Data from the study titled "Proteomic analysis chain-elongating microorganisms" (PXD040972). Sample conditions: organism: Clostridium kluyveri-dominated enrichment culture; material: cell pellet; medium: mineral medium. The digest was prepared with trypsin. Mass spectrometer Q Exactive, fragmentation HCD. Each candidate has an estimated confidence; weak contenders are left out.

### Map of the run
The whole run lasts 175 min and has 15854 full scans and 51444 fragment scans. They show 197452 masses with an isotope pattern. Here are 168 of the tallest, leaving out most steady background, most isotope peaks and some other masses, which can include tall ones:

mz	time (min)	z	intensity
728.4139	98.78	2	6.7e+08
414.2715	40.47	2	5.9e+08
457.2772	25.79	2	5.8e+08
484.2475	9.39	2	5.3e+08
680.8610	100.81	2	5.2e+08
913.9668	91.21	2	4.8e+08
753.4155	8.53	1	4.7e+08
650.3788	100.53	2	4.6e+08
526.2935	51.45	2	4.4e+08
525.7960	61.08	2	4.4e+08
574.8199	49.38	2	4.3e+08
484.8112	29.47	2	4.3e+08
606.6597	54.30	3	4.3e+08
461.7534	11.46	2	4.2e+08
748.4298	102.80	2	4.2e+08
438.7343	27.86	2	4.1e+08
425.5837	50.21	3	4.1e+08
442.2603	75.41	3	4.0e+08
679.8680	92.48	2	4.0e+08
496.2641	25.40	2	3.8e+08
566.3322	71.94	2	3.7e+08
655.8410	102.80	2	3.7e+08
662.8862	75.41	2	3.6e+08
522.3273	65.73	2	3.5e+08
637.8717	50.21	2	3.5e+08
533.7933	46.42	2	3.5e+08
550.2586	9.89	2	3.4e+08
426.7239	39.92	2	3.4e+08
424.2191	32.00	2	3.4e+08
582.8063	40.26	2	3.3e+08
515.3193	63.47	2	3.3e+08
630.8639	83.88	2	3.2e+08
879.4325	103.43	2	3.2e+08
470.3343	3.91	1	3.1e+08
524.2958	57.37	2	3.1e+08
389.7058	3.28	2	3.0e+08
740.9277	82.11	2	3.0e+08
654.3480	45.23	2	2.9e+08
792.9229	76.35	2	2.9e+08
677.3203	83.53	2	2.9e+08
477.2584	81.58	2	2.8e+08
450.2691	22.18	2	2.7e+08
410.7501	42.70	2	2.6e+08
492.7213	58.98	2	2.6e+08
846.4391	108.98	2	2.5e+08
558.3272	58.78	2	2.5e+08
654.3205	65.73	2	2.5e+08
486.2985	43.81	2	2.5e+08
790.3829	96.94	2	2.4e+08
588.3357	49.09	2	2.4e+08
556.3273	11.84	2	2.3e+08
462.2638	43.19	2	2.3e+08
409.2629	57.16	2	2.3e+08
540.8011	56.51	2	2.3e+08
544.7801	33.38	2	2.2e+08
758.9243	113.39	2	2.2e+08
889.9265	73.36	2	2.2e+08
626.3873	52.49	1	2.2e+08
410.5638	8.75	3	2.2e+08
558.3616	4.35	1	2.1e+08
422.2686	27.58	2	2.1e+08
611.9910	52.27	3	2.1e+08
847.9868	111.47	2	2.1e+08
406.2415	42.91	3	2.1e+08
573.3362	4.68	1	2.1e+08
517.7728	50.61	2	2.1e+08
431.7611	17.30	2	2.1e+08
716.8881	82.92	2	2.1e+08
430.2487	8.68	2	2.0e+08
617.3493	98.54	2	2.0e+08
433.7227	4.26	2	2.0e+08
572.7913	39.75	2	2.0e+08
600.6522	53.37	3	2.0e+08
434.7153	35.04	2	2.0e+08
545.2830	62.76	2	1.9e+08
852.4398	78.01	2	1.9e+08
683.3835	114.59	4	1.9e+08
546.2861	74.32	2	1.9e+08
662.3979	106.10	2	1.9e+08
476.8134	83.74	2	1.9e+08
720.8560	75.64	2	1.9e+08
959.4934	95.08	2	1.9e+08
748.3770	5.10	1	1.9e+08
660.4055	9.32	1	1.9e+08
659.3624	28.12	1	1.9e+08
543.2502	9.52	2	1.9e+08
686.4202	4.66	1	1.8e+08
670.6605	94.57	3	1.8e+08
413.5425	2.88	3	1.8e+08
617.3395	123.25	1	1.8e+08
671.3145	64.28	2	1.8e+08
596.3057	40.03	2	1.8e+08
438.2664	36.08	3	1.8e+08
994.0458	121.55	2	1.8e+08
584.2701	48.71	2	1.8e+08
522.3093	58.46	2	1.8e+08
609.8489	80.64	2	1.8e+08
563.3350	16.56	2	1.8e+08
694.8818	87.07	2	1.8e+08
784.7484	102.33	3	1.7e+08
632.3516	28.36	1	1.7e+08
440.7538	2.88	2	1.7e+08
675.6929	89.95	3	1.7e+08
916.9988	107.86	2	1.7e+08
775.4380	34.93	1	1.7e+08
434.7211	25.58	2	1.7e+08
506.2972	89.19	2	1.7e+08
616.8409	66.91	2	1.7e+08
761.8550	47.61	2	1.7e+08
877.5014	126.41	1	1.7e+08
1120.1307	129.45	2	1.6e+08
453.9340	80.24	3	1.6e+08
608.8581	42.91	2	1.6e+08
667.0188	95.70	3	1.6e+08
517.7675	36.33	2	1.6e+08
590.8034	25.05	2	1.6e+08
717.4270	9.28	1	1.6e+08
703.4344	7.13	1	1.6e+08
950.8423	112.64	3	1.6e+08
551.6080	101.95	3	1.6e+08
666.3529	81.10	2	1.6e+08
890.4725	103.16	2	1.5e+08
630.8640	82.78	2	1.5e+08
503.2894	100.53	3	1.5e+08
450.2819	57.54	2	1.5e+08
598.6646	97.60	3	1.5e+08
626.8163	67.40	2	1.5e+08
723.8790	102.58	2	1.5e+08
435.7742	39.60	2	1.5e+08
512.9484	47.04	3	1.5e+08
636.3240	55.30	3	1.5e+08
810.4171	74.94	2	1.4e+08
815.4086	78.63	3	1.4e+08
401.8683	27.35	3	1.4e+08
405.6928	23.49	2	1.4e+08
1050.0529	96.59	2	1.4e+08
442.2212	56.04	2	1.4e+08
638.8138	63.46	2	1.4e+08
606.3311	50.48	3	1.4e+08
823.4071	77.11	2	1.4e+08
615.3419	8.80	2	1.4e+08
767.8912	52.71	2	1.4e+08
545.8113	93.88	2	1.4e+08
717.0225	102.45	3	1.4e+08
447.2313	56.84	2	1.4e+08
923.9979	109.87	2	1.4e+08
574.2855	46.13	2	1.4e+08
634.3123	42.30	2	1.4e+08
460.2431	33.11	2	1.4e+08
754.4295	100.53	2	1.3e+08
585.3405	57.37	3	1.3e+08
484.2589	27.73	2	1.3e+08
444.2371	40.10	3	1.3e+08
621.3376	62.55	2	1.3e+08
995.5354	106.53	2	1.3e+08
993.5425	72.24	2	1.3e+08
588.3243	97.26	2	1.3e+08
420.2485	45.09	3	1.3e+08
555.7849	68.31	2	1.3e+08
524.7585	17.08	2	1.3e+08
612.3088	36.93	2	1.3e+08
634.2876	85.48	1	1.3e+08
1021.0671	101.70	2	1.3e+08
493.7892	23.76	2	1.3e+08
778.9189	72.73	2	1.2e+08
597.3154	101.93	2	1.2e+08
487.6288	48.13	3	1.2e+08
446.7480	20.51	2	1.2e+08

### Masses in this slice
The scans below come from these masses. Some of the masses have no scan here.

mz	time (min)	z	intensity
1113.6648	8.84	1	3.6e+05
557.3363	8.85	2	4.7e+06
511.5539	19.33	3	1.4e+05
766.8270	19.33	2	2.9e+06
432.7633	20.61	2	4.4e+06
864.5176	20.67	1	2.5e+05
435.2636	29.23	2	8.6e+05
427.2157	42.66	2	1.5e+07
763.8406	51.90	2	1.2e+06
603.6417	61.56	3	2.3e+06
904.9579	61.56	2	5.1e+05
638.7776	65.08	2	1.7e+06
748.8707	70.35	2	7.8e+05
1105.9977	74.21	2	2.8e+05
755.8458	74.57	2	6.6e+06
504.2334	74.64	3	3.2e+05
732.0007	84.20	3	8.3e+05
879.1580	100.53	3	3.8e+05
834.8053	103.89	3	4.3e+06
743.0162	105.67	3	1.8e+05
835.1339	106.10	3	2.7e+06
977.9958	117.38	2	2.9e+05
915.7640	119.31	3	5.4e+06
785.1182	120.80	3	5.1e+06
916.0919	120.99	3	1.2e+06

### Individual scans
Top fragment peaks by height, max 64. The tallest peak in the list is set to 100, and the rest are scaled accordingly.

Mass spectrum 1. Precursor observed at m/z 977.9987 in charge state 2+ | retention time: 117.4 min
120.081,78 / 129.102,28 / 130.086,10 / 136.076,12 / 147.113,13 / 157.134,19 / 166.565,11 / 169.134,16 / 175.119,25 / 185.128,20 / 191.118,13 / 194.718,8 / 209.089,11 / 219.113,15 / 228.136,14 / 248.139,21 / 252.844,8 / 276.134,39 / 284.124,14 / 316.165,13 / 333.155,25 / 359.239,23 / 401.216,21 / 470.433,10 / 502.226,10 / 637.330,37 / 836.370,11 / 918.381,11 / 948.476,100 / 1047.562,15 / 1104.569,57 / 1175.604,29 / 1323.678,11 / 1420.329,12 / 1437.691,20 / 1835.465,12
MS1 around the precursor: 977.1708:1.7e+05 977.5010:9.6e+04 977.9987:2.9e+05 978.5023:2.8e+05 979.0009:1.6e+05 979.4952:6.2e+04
Proposed sequence: AIFSVDFAGVPVDYDALR
Confidence: very strong
Annotated peaks: 120.081 -> F immonium | 136.076 -> Y immonium | 157.134 -> a2 | 175.119 -> y1 | 185.128 -> b2 | 191.118 -> FA-CO internal | 219.113 -> FA internal | 228.136 -> AGV internal | 276.134 -> FAG internal | 359.239 -> y3 | 401.216 -> b4-H2O | 637.330 -> y5 | 948.476 -> y8 | 1104.569 -> b11 | 1175.604 -> y11 | 1437.691 -> y13

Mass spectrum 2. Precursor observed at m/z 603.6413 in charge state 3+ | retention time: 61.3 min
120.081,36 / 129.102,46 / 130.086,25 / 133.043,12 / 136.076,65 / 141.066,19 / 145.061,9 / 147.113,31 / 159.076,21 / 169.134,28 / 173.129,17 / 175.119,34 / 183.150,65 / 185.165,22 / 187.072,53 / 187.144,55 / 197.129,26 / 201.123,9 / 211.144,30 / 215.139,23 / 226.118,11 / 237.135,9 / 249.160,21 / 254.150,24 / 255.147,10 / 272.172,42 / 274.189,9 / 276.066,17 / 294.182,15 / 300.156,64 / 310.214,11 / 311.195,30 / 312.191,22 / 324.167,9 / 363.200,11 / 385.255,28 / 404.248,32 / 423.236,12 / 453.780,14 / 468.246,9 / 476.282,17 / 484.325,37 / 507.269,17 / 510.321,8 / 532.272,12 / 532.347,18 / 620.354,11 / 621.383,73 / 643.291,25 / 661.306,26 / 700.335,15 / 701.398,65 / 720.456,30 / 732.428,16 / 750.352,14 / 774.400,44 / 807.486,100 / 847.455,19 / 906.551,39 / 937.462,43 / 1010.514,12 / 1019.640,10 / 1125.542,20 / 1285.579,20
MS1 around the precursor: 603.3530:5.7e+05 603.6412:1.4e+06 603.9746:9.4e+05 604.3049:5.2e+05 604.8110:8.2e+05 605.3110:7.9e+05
Proposed sequence: VPLTIC[+57.0215]DYDAEKGTVK
Confidence: very strong
Annotated peaks: 129.102 -> y1-H2O | 130.086 -> y1-NH3 | 133.043 -> C(cam) immonium | 136.076 -> Y immonium | 147.113 -> y1 | 169.134 -> a2 | 197.129 -> b2 | 294.182 -> PLT-H2O internal | 310.214 -> b3 | 312.191 -> PLT internal | 404.248 -> y4 | 532.347 -> y5 | 643.291 -> y11²⁺ | 700.335 -> PLTIC[+57.0215]D internal | 732.428 -> y7 | 750.352 -> y13²⁺ | 847.455 -> y8 | 1010.514 -> y9 | 1125.542 -> y10 | 1285.579 -> y11

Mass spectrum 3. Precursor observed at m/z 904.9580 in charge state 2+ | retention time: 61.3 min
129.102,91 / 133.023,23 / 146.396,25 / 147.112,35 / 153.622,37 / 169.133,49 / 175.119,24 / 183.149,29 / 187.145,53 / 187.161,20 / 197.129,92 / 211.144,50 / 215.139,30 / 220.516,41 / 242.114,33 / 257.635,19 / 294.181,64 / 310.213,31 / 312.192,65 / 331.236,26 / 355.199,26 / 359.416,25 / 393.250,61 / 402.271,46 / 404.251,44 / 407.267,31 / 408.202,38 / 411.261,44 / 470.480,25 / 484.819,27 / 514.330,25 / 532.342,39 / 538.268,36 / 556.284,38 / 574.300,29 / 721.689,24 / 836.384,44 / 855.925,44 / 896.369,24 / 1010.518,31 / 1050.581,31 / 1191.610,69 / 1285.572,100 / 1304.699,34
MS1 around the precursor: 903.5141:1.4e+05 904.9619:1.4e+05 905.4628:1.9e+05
Same neutral mass as scan 2, in a different charge state and at about the same time. The peaks in common include that scan's b2, b3, y1, y4, y5, y9 and y11.
Proposed sequence: VPLTIC[+57.0215]DYDAEKGTVK
Confidence: very strong
Annotated peaks: 129.102 -> y1-H2O | 147.112 -> y1 | 169.133 -> a2 | 197.129 -> b2 | 294.181 -> PLT-H2O internal | 310.213 -> b3 | 312.192 -> PLT internal | 393.250 -> b4-H2O | 404.251 -> y4 | 411.261 -> b4 | 514.330 -> y5-H2O | 532.342 -> y5 | 1010.518 -> y9 | 1285.572 -> y11

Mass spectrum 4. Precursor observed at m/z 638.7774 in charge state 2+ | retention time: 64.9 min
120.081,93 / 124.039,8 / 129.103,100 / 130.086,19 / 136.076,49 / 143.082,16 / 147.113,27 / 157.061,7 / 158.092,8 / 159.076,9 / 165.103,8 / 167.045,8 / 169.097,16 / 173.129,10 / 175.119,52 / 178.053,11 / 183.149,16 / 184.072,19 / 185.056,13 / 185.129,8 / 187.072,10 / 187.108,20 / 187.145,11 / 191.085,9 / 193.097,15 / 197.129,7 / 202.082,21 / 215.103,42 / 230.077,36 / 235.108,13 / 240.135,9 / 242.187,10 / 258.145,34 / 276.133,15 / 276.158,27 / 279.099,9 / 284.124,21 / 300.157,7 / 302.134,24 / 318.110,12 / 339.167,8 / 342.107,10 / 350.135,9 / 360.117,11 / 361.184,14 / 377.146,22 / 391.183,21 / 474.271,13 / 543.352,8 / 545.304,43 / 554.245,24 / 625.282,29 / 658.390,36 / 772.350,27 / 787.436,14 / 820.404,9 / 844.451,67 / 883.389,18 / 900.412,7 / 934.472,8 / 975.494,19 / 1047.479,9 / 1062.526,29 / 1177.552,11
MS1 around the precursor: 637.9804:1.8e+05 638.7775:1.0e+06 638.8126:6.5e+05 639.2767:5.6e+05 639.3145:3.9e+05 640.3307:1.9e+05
Proposed sequence: NDFQFAYDEK
Confidence: very strong
Annotated peaks: 120.081 -> F immonium | 129.103 -> y1-H2O | 130.086 -> y1-NH3 | 136.076 -> Y immonium | 147.113 -> y1 | 202.082 -> a2 | 230.077 -> b2 | 258.145 -> y2-H2O | 276.158 -> y2 | 350.135 -> AYD internal | 360.117 -> b3-NH3 | 377.146 -> b3 | 391.183 -> y3 | 554.245 -> y4 | 625.282 -> y5 | 772.350 -> y6 | 883.389 -> y7-NH3 | 900.412 -> y7 | 1047.479 -> y8

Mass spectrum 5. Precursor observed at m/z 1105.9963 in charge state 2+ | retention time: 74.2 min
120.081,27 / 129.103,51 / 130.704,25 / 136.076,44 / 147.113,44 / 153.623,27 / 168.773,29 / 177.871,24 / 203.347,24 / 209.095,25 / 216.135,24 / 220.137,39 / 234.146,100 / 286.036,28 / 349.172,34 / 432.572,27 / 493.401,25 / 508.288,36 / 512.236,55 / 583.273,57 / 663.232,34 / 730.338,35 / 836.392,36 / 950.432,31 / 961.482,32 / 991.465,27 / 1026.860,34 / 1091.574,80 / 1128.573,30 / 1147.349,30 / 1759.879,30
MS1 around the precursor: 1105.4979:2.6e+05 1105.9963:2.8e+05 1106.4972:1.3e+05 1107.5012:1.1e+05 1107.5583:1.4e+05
Proposed sequence: IIGDHTNM[+15.9949]YAQGYFAYDSK selected as M+1
Confidence: strong
Annotated peaks: 120.081 -> F immonium | 129.103 -> y1-H2O | 136.076 -> Y immonium | 147.113 -> y1 | 216.135 -> y2-H2O | 234.146 -> y2 | 349.172 -> y3 | 512.236 -> y4 | 583.273 -> y5 | 730.338 -> y6 | 950.432 -> y8

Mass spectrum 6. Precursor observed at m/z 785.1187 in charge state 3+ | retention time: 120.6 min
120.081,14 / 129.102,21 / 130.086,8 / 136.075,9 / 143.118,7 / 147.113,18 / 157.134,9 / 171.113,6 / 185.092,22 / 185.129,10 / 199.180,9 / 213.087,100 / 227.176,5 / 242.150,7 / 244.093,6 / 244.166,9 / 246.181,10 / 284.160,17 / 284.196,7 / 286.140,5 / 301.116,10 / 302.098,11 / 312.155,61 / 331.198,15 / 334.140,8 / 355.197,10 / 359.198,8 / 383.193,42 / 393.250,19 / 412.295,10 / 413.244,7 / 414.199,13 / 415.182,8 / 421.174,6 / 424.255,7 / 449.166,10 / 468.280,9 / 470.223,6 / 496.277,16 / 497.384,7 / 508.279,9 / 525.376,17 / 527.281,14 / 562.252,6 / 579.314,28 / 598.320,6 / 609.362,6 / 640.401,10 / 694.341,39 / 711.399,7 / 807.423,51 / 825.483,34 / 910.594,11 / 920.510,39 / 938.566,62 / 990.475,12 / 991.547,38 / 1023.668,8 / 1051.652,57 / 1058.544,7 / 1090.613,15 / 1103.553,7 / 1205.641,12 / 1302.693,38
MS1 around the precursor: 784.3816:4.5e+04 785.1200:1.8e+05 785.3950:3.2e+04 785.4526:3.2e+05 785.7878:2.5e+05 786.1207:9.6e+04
Proposed sequence: KVALIDQGLIPDVAILDADFVK
Confidence: very strong
Annotated peaks: 120.081 -> F immonium | 129.102 -> y1-H2O | 130.086 -> y1-NH3 | 143.118 -> VA-CO internal | 147.113 -> y1 | 171.113 -> VA internal | 185.092 -> PD-CO internal | 199.180 -> LI-CO internal | 213.087 -> PD internal | 227.176 -> LI internal | 244.093 -> DQ internal | 246.181 -> y2 | 284.196 -> VAL internal | 286.140 -> DVA internal | 301.116 -> DQG internal | 302.098 -> DAD internal | 312.155 -> PDV internal | 334.140 -> ADF internal | 383.193 -> PDVA internal | 393.250 -> y3 | 412.295 -> b4 | 413.244 -> b8²⁺ | 414.199 -> IDQG internal | 415.182 -> LDAD internal | 449.166 -> DADF internal | 496.277 -> y9²⁺ | 497.384 -> a5 | 508.279 -> y4 | 525.376 -> b5 | 579.314 -> y5 | 609.362 -> PDVAIL internal | 640.401 -> b6 | 694.341 -> y6 | 807.423 -> y7 | 825.483 -> b8 | 920.510 -> y8 | 938.566 -> b9 | 991.547 -> y9 | 1051.652 -> b10 | 1090.613 -> y10 | 1205.641 -> y11 | 1302.693 -> y12
Looks chimeric with: LAGISIPSDAVILLSEQTDVSPK (3+, m/z 785.10): 185.129 -> b2 | 242.150 -> b3 | 244.166 -> y2 | 331.198 -> y3 | 990.475 -> y9 | 1103.553 -> y10

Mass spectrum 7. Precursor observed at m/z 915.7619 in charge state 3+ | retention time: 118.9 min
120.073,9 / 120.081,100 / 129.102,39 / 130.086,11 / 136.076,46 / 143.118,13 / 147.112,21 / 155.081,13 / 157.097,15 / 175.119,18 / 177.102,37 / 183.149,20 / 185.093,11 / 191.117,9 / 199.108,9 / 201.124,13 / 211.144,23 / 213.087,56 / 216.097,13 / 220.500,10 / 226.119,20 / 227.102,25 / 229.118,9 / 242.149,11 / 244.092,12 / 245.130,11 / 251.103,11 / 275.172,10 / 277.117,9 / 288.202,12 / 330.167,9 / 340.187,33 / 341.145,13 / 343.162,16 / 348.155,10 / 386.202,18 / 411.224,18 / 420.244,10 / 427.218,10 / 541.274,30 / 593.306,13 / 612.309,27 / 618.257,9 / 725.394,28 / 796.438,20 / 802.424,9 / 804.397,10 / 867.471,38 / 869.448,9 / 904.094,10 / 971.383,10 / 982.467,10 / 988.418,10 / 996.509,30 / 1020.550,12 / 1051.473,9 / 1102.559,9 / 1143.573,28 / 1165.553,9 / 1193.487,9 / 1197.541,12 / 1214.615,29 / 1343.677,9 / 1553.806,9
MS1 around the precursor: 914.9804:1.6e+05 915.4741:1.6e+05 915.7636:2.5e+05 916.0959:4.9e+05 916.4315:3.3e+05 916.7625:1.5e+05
Proposed sequence: GFPDPENNYASPLEAFEAALAHEQK
Confidence: very strong
Annotated peaks: 120.081 -> F immonium | 129.102 -> y1-H2O | 130.086 -> y1-NH3 | 136.076 -> Y immonium | 147.112 -> y1 | 157.097 -> SP-CO internal | 177.102 -> a2 | 183.149 -> PL-CO internal | 185.093 -> SP internal | 199.108 -> PE-CO internal | 211.144 -> PL internal | 213.087 -> PD internal | 216.097 -> EN-CO internal | 227.102 -> PE internal | 244.092 -> EN internal | 245.130 -> FP internal | 275.172 -> y2 | 277.117 -> FE internal | 340.187 -> PLE internal | 341.145 -> PEN internal | 348.155 -> EAF internal | 386.202 -> y3-H2O | 411.224 -> PLEA internal | 427.218 -> SPLE internal | 541.274 -> y4 | 612.309 -> y5 | 725.394 -> y6 | 796.438 -> y7 | 867.471 -> y8 | 996.509 -> y9 | 1143.573 -> y10 | 1214.615 -> y11 | 1343.677 -> y12 | 1553.806 -> y14

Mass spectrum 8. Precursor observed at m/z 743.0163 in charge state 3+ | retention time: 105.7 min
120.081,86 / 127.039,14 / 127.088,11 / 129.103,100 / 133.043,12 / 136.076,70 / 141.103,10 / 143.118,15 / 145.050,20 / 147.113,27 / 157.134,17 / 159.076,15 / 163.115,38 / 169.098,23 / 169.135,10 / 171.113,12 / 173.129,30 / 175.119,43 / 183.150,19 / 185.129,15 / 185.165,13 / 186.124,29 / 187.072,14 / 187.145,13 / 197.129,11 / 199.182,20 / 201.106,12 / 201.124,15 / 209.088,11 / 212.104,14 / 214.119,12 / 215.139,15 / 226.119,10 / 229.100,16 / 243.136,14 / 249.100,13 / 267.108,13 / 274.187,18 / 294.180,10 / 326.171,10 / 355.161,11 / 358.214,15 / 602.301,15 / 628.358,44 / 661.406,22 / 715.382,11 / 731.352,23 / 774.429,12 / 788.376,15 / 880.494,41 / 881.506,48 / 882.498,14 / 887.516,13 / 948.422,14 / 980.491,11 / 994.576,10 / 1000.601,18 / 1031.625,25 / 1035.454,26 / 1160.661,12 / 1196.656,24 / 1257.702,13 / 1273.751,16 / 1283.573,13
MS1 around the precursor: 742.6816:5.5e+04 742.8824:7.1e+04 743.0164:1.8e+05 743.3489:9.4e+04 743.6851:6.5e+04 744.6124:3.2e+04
Proposed sequence: IKN[+0.9840]GGPFPMFTSC[+57.0215]C[+57.0215]PAWVR selected as M+1
Confidence: strong
Annotated peaks: 120.081 -> F immonium | 133.043 -> C(cam) immonium | 175.119 -> y1 | 212.104 -> GGP internal | 274.187 -> y2 | 628.358 -> y5 | 715.382 -> b7 | 948.422 -> y7 | 1035.454 -> y8 | 1283.573 -> y10

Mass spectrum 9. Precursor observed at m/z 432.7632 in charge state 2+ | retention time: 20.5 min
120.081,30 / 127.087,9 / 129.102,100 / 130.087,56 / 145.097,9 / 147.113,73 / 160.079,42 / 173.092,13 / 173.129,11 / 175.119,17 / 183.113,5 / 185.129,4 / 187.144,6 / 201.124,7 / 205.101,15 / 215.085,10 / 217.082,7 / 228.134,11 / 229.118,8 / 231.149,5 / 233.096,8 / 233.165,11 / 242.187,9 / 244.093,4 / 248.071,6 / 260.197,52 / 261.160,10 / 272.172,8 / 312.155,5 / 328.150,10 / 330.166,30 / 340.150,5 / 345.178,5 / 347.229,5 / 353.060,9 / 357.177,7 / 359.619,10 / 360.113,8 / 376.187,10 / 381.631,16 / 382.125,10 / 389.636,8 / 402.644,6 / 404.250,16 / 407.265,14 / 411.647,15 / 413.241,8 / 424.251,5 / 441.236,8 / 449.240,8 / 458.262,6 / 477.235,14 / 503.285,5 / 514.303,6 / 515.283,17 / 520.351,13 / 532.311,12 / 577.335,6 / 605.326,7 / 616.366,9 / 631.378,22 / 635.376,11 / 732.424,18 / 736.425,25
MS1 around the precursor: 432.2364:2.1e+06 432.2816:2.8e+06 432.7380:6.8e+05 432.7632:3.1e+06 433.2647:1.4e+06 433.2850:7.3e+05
Proposed sequence: KTDIFIK
Confidence: very strong
Annotated peaks: 120.081 -> F immonium | 129.102 -> y1-H2O | 130.087 -> y1-NH3 | 147.113 -> y1 | 242.187 -> y2-H2O | 260.197 -> y2 | 312.155 -> TDI-H2O internal | 328.150 -> b3-NH3 | 330.166 -> TDI internal | 345.178 -> b3 | 376.187 -> DIF internal | 407.265 -> y3 | 424.251 -> prec-NH3²⁺ | 441.236 -> b4-NH3 | 458.262 -> b4 | 477.235 -> TDIF internal | 520.351 -> y4 | 577.335 -> a5 | 605.326 -> b5 | 635.376 -> y5 | 736.425 -> y6

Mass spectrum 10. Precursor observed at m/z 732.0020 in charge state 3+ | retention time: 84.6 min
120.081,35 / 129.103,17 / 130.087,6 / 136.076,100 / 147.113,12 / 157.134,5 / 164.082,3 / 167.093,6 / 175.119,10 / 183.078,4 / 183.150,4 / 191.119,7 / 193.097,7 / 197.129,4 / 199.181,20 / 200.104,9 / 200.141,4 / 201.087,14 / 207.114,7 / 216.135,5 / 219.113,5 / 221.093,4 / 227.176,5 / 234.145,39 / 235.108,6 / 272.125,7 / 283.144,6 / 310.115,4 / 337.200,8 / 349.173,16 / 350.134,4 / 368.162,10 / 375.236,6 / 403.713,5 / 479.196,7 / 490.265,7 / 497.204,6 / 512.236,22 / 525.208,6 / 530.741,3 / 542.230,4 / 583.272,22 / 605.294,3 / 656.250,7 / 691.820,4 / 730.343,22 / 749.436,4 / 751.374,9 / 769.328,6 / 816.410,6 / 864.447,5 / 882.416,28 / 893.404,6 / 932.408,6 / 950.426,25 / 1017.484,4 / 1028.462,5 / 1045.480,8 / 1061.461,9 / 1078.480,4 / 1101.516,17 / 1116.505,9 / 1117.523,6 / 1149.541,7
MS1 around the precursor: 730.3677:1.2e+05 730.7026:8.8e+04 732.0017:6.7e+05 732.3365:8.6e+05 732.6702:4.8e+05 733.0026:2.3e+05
Proposed sequence: IIGDHTNMYAQGYFAYDSK
Confidence: very strong
Annotated peaks: 120.081 -> F immonium | 129.103 -> y1-H2O | 130.087 -> y1-NH3 | 136.076 -> Y immonium | 147.113 -> y1 | 191.119 -> FA-CO internal | 193.097 -> GY-CO internal | 199.181 -> a2 | 200.104 -> AQ internal | 207.114 -> YA-CO internal | 216.135 -> y2-H2O | 219.113 -> FA internal | 221.093 -> GY internal | 227.176 -> b2 | 234.145 -> y2 | 235.108 -> YA internal | 310.115 -> GDH internal | 349.173 -> y3 | 350.134 -> AYD internal | 368.162 -> GYF internal | 497.204 -> FAYD internal | 512.236 -> y4 | 530.741 -> y9-H2O²⁺ | 583.272 -> y5 | 730.343 -> y6 | 751.374 -> b7 | 882.416 -> b8 | 893.404 -> y7 | 950.426 -> y8 | 1017.484 -> a9 | 1028.462 -> b9-NH3 | 1045.480 -> b9 | 1061.461 -> y9-NH3 | 1078.480 -> y9

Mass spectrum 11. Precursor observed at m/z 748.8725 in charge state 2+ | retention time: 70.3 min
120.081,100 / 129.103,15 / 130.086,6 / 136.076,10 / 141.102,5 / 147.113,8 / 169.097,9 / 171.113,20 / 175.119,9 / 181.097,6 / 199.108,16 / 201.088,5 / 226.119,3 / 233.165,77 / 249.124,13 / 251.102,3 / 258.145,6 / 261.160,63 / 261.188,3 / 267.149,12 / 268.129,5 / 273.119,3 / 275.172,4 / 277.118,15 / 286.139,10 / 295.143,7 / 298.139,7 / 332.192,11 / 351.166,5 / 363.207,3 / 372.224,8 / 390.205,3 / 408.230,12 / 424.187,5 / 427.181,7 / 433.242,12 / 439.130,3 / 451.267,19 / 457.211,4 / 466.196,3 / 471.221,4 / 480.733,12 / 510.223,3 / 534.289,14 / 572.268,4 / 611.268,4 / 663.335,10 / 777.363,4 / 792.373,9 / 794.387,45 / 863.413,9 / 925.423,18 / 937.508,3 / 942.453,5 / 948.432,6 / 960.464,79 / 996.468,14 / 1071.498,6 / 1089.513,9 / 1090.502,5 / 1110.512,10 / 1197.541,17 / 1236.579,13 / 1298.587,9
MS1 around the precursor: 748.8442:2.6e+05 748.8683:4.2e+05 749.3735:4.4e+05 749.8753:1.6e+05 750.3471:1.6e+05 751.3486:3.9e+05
Proposed sequence: LFFEPAEETTGGAK
Confidence: strong
Annotated peaks: 120.081 -> F immonium | 129.103 -> y1-H2O | 130.086 -> y1-NH3 | 141.102 -> PA-CO internal | 147.113 -> y1 | 169.097 -> PA internal | 201.088 -> AE internal | 233.165 -> a2 | 249.124 -> FE-CO internal | 258.145 -> y3-NH3 | 261.160 -> b2 | 267.149 -> FF-CO internal | 275.172 -> y3 | 277.118 -> FE internal | 295.143 -> FF internal | 298.139 -> EPA internal | 332.192 -> y4 | 408.230 -> b3 | 424.187 -> FFE internal | 427.181 -> EPAE internal | 433.242 -> y5 | 480.733 -> y10²⁺ | 534.289 -> y6 | 663.335 -> y7 | 792.373 -> y8 | 863.413 -> y9 | 942.453 -> y10-H2O | 960.464 -> y10 | 1071.498 -> y11-H2O | 1089.513 -> y11 | 1236.579 -> y12

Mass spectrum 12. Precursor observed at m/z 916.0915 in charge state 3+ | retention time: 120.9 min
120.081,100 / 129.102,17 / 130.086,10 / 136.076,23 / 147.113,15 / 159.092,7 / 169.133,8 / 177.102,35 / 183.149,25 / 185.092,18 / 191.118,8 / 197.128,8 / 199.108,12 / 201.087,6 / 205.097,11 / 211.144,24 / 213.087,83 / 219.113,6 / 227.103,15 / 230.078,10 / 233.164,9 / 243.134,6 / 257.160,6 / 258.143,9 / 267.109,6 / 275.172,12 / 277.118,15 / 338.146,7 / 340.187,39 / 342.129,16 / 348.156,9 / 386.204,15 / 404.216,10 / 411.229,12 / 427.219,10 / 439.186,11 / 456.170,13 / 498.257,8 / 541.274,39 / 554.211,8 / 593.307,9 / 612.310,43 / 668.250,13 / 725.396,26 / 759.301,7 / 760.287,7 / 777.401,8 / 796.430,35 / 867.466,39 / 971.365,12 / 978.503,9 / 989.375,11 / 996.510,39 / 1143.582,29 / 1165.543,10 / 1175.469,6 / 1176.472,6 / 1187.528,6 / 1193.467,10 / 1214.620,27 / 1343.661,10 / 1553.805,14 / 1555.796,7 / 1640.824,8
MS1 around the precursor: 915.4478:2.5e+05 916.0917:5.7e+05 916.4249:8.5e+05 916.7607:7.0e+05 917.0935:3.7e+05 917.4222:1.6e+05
Proposed sequence: GFPDPEN[+0.9840]NYASPLEAFEAALAHEQK
Confidence: weak
Other possibilities: GFPDPENN[+0.9840]YASPLEAFEAALAHEQK - weak
Annotated peaks, taking the likeliest candidate: 120.081 -> F immonium | 129.102 -> y1-H2O | 130.086 -> y1-NH3 | 136.076 -> Y immonium | 147.113 -> y1 | 177.102 -> a2 | 183.149 -> PL-CO internal | 185.092 -> SP internal | 191.118 -> AF-CO internal | 199.108 -> PE-CO internal | 201.087 -> EA internal | 205.097 -> b2 | 211.144 -> PL internal | 213.087 -> PD internal | 219.113 -> AF internal | 227.103 -> PE internal | 230.078 -> N[+0.9840]N internal | 243.134 -> LE internal | 257.160 -> y2-H2O | 258.143 -> y2-NH3 | 267.109 -> HE internal | 275.172 -> y2 | 277.118 -> FE internal | 338.146 -> AHE internal | 340.187 -> PLE internal | 342.129 -> DPE internal | 348.156 -> EAF internal | 386.204 -> y3-H2O | 404.216 -> y3 | 427.219 -> SPLE internal | 456.170 -> PEN[+0.9840]N internal | 541.274 -> y4 | 554.211 -> PDPEN[+0.9840] internal | 612.310 -> y5 | 668.250 -> PDPEN[+0.9840]N internal | 725.396 -> y6 | 777.401 -> y14²⁺ | 796.430 -> y7 | 867.466 -> y8 | 978.503 -> y9-H2O | 996.510 -> y9 | 1143.582 -> y10 | 1165.543 -> y21²⁺ | 1175.469 -> b11-H2O | 1176.472 -> b11-H2O M+1 | 1193.467 -> b11 | 1214.620 -> y11 | 1343.661 -> y12 | 1553.805 -> y14 | 1640.824 -> y15

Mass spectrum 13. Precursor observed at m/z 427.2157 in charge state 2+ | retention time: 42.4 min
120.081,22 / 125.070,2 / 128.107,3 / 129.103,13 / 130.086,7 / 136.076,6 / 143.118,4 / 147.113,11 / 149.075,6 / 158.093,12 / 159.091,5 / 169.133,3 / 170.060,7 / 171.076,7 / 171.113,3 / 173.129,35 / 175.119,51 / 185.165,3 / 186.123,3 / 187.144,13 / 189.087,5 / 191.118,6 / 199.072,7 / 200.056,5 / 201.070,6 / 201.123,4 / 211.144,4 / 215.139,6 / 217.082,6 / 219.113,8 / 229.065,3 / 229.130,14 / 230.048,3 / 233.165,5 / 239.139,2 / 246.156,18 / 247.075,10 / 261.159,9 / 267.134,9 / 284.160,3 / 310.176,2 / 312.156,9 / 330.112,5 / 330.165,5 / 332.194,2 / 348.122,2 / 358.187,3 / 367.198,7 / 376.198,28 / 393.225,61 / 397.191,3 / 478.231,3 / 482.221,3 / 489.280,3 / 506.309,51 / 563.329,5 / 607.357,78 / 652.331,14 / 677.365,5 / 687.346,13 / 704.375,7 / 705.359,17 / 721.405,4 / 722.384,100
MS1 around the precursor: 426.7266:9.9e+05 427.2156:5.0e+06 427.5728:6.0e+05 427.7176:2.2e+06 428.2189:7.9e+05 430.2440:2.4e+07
Proposed sequence: MDTFAIR
Confidence: weak
Annotated peaks: 120.081 -> F immonium | 158.093 -> y1-NH3 | 175.119 -> y1 | 189.087 -> DT-CO internal | 191.118 -> FA-CO internal | 199.072 -> DT-H2O internal | 217.082 -> DT internal | 219.113 -> FA internal | 229.065 -> b2-H2O | 247.075 -> b2 | 330.112 -> b3-H2O | 332.194 -> FAI internal | 348.122 -> b3 | 489.280 -> y4-NH3 | 506.309 -> y4 | 607.357 -> y5 | 704.375 -> y6-H2O | 705.359 -> y6-NH3 | 722.384 -> y6

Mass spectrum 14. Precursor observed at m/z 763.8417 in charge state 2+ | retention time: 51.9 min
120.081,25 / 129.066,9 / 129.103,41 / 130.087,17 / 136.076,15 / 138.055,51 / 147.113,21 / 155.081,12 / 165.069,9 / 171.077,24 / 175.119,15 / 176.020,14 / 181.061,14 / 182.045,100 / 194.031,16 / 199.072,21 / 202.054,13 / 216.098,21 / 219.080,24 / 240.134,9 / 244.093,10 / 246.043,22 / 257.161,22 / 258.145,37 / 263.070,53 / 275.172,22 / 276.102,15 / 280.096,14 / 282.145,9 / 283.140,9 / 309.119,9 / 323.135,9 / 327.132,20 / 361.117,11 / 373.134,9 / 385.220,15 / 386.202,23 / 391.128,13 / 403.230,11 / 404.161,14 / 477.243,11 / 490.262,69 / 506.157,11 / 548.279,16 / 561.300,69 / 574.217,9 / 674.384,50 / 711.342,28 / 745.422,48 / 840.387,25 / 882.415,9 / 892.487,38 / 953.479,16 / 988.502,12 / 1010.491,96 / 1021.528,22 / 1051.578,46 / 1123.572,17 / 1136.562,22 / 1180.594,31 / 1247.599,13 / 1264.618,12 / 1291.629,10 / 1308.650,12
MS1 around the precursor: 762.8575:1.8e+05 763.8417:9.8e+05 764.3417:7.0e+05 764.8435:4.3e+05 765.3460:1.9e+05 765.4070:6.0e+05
Proposed sequence: DM[+15.9949]QDEFALASQQK
Confidence: very strong
Annotated peaks: 120.081 -> F immonium | 129.103 -> y1-H2O | 130.087 -> y1-NH3 | 147.113 -> y1 | 199.072 -> b2-CH4SO | 257.161 -> y2-H2O | 258.145 -> y2-NH3 | 263.070 -> b2 | 275.172 -> y2 | 327.132 -> b3-CH4SO | 373.134 -> QDE internal | 385.220 -> y3-H2O | 386.202 -> y3-NH3 | 391.128 -> b3 | 403.230 -> y3 | 490.262 -> y4 | 506.157 -> b4 | 561.300 -> y5 | 674.384 -> y6 | 745.422 -> y7 | 892.487 -> y8 | 1021.528 -> y9 | 1136.562 -> y10 | 1247.599 -> y11-NH3 | 1264.618 -> y11

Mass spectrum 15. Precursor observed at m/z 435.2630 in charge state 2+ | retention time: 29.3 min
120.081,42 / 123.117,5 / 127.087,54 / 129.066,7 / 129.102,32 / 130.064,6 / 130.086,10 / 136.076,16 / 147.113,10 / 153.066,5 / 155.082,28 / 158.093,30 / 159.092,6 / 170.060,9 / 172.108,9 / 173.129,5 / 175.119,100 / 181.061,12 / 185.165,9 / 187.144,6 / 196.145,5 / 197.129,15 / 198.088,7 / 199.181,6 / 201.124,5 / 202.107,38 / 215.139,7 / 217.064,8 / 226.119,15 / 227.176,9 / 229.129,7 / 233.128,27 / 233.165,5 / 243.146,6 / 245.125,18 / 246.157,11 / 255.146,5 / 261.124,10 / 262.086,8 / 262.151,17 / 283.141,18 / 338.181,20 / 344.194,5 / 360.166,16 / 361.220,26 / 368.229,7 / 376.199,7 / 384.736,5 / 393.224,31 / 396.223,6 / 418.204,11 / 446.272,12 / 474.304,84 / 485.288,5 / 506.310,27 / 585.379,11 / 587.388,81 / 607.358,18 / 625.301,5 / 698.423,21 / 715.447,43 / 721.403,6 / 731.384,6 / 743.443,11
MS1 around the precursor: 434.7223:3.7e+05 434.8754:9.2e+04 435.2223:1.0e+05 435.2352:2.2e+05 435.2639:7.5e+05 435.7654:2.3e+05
Proposed sequence: GPQIIVSR
Confidence: very strong
Annotated peaks: 127.087 -> a2 | 155.082 -> b2 | 158.093 -> y1-NH3 | 175.119 -> y1 | 199.181 -> II-CO internal | 226.119 -> PQ internal | 227.176 -> II internal | 245.125 -> y2-NH3 | 255.146 -> a3 | 262.151 -> y2 | 283.141 -> b3 | 344.194 -> y3-NH3 | 361.220 -> y3 | 368.229 -> a4 | 396.223 -> b4 | 474.304 -> y4 | 587.388 -> y5 | 698.423 -> y6-NH3 | 715.447 -> y6

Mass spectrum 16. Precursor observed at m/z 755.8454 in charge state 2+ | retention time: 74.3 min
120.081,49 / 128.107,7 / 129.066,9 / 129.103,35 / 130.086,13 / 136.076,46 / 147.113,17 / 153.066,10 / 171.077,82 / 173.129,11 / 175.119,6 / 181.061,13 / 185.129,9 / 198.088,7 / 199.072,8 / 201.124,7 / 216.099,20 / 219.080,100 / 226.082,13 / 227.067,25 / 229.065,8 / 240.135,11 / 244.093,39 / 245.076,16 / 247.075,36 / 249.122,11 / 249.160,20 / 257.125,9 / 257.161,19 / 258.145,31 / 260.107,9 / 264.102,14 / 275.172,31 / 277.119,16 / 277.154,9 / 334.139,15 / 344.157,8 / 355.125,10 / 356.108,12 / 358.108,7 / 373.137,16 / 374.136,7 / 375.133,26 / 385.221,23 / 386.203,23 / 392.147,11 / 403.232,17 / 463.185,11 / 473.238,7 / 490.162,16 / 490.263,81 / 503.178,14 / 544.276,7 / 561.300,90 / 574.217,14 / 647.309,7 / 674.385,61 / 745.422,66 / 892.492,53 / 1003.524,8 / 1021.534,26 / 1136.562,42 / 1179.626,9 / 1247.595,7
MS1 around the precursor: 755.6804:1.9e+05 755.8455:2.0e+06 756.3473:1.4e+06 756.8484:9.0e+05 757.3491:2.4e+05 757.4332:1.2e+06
Relative to scan 14, the neutral mass is about 15.99 Da lighter. Recurring here: scan 14's y3, y4, y5, y6, y7, y8, y9 and y10. Moved by the same mass: scan 14's b2 to 247.075, b3 to 375.133, b4 to 490.162.
Proposed sequence: DMQDEFALASQQK
Confidence: very strong
Annotated peaks: 120.081 -> F immonium | 129.103 -> y1-H2O | 130.086 -> y1-NH3 | 147.113 -> y1 | 185.129 -> AL internal | 198.088 -> SQ-H2O internal | 216.099 -> SQ internal | 219.080 -> a2 | 227.067 -> DE-H2O internal | 229.065 -> b2-H2O | 244.093 -> QD internal | 245.076 -> DE internal | 247.075 -> b2 | 249.122 -> EF-CO internal | 257.125 -> QQ internal | 257.161 -> y2-H2O | 258.145 -> y2-NH3 | 260.107 -> MQ internal | 275.172 -> y2 | 277.119 -> EF internal | 344.157 -> SQQ internal | 355.125 -> QDE-H2O internal | 358.108 -> b3-NH3 | 373.137 -> QDE internal | 374.136 -> DEF-H2O internal | 375.133 -> b3 | 385.221 -> y3-H2O | 386.203 -> y3-NH3 | 392.147 -> DEF internal | 403.232 -> y3 | 463.185 -> DEFA internal | 473.238 -> y4-NH3 | 490.162 -> b4 | 490.263 -> y4 | 544.276 -> y5-NH3 | 561.300 -> y5 | 674.385 -> y6 | 745.422 -> y7 | 892.492 -> y8 | 1003.524 -> y9-H2O | 1021.534 -> y9 | 1136.562 -> y10 | 1247.595 -> y11-NH3

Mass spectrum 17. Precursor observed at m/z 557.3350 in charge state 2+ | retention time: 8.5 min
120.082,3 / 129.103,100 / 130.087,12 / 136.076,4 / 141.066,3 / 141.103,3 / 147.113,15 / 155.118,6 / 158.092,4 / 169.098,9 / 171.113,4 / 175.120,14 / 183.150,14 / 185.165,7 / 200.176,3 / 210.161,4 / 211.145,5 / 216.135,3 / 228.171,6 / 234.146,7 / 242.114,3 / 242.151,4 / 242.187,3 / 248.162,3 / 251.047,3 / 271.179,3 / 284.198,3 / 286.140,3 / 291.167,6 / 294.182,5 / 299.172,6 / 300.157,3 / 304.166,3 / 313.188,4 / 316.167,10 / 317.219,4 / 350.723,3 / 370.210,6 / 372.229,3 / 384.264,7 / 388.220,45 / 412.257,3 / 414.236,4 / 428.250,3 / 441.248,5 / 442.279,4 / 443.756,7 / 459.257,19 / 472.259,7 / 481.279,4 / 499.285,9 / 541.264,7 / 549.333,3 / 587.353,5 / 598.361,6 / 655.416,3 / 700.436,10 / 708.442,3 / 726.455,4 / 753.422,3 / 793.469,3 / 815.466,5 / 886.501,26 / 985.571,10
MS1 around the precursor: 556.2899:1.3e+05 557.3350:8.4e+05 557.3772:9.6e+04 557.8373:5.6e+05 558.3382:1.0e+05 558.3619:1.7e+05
Proposed sequence: KVADLKAPGSK
Confidence: very strong
Annotated peaks: 129.103 -> y1-H2O | 130.087 -> y1-NH3 | 141.103 -> AP-CO internal | 147.113 -> y1 | 169.098 -> AP internal | 171.113 -> VA internal | 200.176 -> a2 | 210.161 -> b2-H2O | 211.145 -> b2-NH3 | 216.135 -> y2-H2O | 228.171 -> b2 | 234.146 -> y2 | 242.114 -> PGS internal | 242.187 -> LK internal | 286.140 -> VAD internal | 291.167 -> y3 | 294.182 -> y6²⁺ | 300.157 -> ADL internal | 350.723 -> y7²⁺ | 370.210 -> y4-H2O | 388.220 -> y4 | 412.257 -> b8²⁺ | 414.236 -> b4 | 428.250 -> ADLK internal | 441.248 -> y5-H2O | 443.756 -> y9²⁺ | 459.257 -> y5 | 587.353 -> y6 | 655.416 -> b6 | 700.436 -> y7 | 708.442 -> b7-H2O | 726.455 -> b7 | 815.466 -> y8 | 886.501 -> y9 | 985.571 -> y10

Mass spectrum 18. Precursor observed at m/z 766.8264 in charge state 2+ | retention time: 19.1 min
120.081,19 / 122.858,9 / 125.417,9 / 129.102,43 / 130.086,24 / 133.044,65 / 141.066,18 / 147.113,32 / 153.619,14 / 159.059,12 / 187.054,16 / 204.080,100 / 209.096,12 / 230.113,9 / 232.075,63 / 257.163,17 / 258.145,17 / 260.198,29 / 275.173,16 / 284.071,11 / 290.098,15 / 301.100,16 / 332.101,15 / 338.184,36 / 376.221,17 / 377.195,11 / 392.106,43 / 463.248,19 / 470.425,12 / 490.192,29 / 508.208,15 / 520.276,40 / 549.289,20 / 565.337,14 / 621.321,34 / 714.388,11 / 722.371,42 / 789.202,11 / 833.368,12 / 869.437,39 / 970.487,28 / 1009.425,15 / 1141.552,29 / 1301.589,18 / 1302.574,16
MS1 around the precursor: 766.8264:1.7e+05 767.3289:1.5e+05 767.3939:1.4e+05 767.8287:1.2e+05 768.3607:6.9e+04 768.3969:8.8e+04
Proposed sequence: C[+57.0215]AC[+57.0215]GNTFTTGSTQK
Confidence: very strong
Annotated peaks: 120.081 -> F immonium | 129.102 -> y1-H2O | 130.086 -> y1-NH3 | 133.044 -> a1 | 147.113 -> y1 | 204.080 -> a2 | 230.113 -> TQ internal | 232.075 -> b2 | 257.163 -> y2-H2O | 258.145 -> y2-NH3 | 275.173 -> y2 | 332.101 -> C[+57.0215]GN internal | 376.221 -> y3 | 392.106 -> b3 | 463.248 -> y4 | 520.276 -> y5 | 621.321 -> y6 | 722.371 -> y7 | 869.437 -> y8 | 970.487 -> y9 | 1141.552 -> y11 | 1301.589 -> y12

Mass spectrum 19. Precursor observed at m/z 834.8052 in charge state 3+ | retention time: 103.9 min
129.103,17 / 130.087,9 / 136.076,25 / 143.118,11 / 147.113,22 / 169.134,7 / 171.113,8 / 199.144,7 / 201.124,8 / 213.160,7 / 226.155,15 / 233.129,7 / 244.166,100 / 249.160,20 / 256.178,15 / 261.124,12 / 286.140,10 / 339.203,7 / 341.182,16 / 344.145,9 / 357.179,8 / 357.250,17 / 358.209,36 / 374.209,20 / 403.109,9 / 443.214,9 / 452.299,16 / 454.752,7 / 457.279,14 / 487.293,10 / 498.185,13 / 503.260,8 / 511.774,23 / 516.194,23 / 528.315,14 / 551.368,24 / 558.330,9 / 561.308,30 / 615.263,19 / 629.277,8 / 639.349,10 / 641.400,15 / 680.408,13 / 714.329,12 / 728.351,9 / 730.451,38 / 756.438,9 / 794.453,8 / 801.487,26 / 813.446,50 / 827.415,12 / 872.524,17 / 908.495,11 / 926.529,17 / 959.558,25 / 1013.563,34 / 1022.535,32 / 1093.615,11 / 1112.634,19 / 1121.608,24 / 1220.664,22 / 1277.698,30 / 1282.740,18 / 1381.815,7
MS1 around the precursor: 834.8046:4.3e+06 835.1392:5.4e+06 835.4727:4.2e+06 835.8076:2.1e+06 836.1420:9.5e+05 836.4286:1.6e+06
Proposed sequence: RVPVVENNNVVGIVSLGDLAVNPK
Confidence: very strong
Annotated peaks: 129.103 -> y1-H2O | 130.087 -> y1-NH3 | 143.118 -> GI-CO internal | 147.113 -> y1 | 171.113 -> GI internal | 199.144 -> VV internal | 201.124 -> SL internal | 213.160 -> IV internal | 226.155 -> y2-H2O | 244.166 -> y2 | 256.178 -> b2 | 286.140 -> LGD internal | 341.182 -> y3-NH3 | 357.179 -> GDLA internal | 358.209 -> y3 | 452.299 -> b4 | 454.752 -> b8²⁺ | 457.279 -> y4 | 503.260 -> b9-NH3²⁺ | 511.774 -> b9²⁺ | 528.315 -> y5 | 551.368 -> b5 | 561.308 -> b10²⁺ | 639.349 -> b12²⁺ | 641.400 -> y6 | 680.408 -> b6 | 794.453 -> b7 | 813.446 -> y8 | 908.495 -> b8 | 926.529 -> y9 | 1013.563 -> y10 | 1022.535 -> b9 | 1093.615 -> a10 | 1112.634 -> y11 | 1121.608 -> b10 | 1277.698 -> b12 | 1282.740 -> y13 | 1381.815 -> y14

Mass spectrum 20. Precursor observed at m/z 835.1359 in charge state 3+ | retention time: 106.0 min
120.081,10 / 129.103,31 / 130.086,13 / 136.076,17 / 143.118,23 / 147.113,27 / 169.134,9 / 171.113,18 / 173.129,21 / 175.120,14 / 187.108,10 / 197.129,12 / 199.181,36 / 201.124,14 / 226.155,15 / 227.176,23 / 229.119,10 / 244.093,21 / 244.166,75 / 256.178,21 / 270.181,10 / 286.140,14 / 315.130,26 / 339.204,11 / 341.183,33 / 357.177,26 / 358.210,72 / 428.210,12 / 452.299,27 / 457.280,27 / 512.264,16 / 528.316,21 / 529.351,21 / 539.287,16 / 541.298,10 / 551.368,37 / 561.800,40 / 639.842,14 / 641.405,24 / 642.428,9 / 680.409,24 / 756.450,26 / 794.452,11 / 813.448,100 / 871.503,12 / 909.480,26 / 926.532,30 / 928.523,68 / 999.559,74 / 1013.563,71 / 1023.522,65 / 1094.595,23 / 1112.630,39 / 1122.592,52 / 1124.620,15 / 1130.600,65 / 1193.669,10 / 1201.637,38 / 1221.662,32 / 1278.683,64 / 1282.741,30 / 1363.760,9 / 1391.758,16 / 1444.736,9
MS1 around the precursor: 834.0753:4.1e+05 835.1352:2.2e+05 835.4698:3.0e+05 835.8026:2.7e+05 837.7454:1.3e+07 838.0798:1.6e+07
Relative to scan 19, this peptide measures about 0.99 Da heavier. Recurring here: scan 19's y4, y5, y6, y8, y9, y10, y11 and y13. Moved by the same mass, divided by the ion's charge: that scan's b8 to 909.480, b9 to 1023.522, b9²⁺ to 512.264, b10 to 1122.592, b10²⁺ to 561.800.
Proposed sequence: RVPVVENN[+0.9840]NVVGIVSLGDLAVNPK
Confidence: strong
Annotated peaks: 120.081 -> b2-NH3²⁺ | 129.103 -> y1-H2O | 130.086 -> y1-NH3 | 143.118 -> GI-CO internal | 147.113 -> y1 | 169.134 -> VP-CO internal | 171.113 -> GI internal | 173.129 -> SL-CO internal | 187.108 -> VS internal | 197.129 -> VP internal | 201.124 -> SL internal | 226.155 -> y2-H2O | 229.119 -> VE internal | 244.093 -> EN internal | 244.166 -> y2 | 256.178 -> b2 | 270.181 -> VGI internal | 286.140 -> LGD internal | 341.183 -> y3-NH3 | 357.177 -> GDLA internal | 358.210 -> y3 | 452.299 -> b4 | 457.280 -> y4 | 512.264 -> b9²⁺ | 528.316 -> y5 | 539.287 -> PVVEN internal | 551.368 -> b5 | 561.800 -> b10²⁺ | 639.842 -> b12²⁺ | 641.405 -> y6 | 680.409 -> b6 | 794.452 -> b7 | 813.448 -> y8 | 909.480 -> b8 | 926.532 -> y9 | 1013.563 -> y10 | 1023.522 -> b9 | 1094.595 -> a10 | 1112.630 -> y11 | 1122.592 -> b10 | 1124.620 -> y22²⁺ | 1193.669 -> a11 | 1221.662 -> b11 | 1278.683 -> b12 | 1282.741 -> y13 | 1391.758 -> b13

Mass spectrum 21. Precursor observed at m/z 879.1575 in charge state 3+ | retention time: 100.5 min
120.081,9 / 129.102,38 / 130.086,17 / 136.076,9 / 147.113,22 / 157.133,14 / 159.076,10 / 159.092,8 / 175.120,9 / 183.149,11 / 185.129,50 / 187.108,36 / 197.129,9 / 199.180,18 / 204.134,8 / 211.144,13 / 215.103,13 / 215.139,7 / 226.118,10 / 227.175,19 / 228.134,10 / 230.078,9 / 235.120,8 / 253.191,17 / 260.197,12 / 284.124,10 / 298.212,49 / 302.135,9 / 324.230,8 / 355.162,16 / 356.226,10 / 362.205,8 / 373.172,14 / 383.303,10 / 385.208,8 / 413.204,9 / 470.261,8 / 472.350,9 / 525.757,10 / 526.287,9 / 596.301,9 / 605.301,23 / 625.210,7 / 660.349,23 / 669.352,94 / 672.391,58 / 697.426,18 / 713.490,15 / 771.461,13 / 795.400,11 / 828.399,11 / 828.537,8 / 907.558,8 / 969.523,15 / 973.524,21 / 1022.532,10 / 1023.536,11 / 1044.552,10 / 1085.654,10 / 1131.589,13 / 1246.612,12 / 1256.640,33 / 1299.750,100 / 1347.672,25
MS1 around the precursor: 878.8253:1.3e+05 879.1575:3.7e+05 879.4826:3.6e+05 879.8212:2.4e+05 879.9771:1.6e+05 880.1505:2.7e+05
Proposed sequence: KNLIEVPIIGTTVPHNITGQFGTGK selected as M+1
Confidence: strong
Annotated peaks: 120.081 -> F immonium | 129.102 -> y1-H2O | 130.086 -> y1-NH3 | 147.113 -> y1 | 187.108 -> y2-NH3 | 204.134 -> y2 | 226.118 -> b2-NH3 | 324.230 -> PII internal | 356.226 -> b3 | 362.205 -> y4 | 470.261 -> NLIE internal | 669.352 -> y13-H2O²⁺ | 697.426 -> b6 | 795.400 -> y8 | 907.558 -> b8 | 969.523 -> y19²⁺ | 1022.532 -> y10 | 1023.536 -> y10 M+1 | 1256.640 -> y12

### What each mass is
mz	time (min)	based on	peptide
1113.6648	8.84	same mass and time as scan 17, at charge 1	KVADLKAPGSK
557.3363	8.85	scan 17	KVADLKAPGSK
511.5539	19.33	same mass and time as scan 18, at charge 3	C[+57.0215]AC[+57.0215]GNTFTTGSTQK
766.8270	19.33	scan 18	C[+57.0215]AC[+57.0215]GNTFTTGSTQK
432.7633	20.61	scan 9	KTDIFIK
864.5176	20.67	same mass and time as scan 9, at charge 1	KTDIFIK
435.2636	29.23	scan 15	GPQIIVSR
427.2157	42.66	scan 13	MDTFAIR (only a guess)
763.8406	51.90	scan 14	DM[+15.9949]QDEFALASQQK
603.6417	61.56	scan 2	VPLTIC[+57.0215]DYDAEKGTVK
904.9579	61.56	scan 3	VPLTIC[+57.0215]DYDAEKGTVK
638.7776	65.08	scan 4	NDFQFAYDEK
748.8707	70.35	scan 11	LFFEPAEETTGGAK
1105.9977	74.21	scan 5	IIGDHTNM[+15.9949]YAQGYFAYDSK selected as M+1
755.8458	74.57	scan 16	DMQDEFALASQQK
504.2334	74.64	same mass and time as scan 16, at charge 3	DMQDEFALASQQK
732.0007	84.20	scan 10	IIGDHTNMYAQGYFAYDSK
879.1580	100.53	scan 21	KNLIEVPIIGTTVPHNITGQFGTGK selected as M+1
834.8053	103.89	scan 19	RVPVVENNNVVGIVSLGDLAVNPK
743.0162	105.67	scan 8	IKN[+0.9840]GGPFPMFTSC[+57.0215]C[+57.0215]PAWVR selected as M+1
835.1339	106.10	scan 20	RVPVVENN[+0.9840]NVVGIVSLGDLAVNPK
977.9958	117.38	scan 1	AIFSVDFAGVPVDYDALR
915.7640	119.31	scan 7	GFPDPENNYASPLEAFEAALAHEQK
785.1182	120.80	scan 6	KVALIDQGLIPDVAILDADFVK
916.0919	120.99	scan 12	GFPDPEN[+0.9840]NYASPLEAFEAALAHEQK (site uncertain)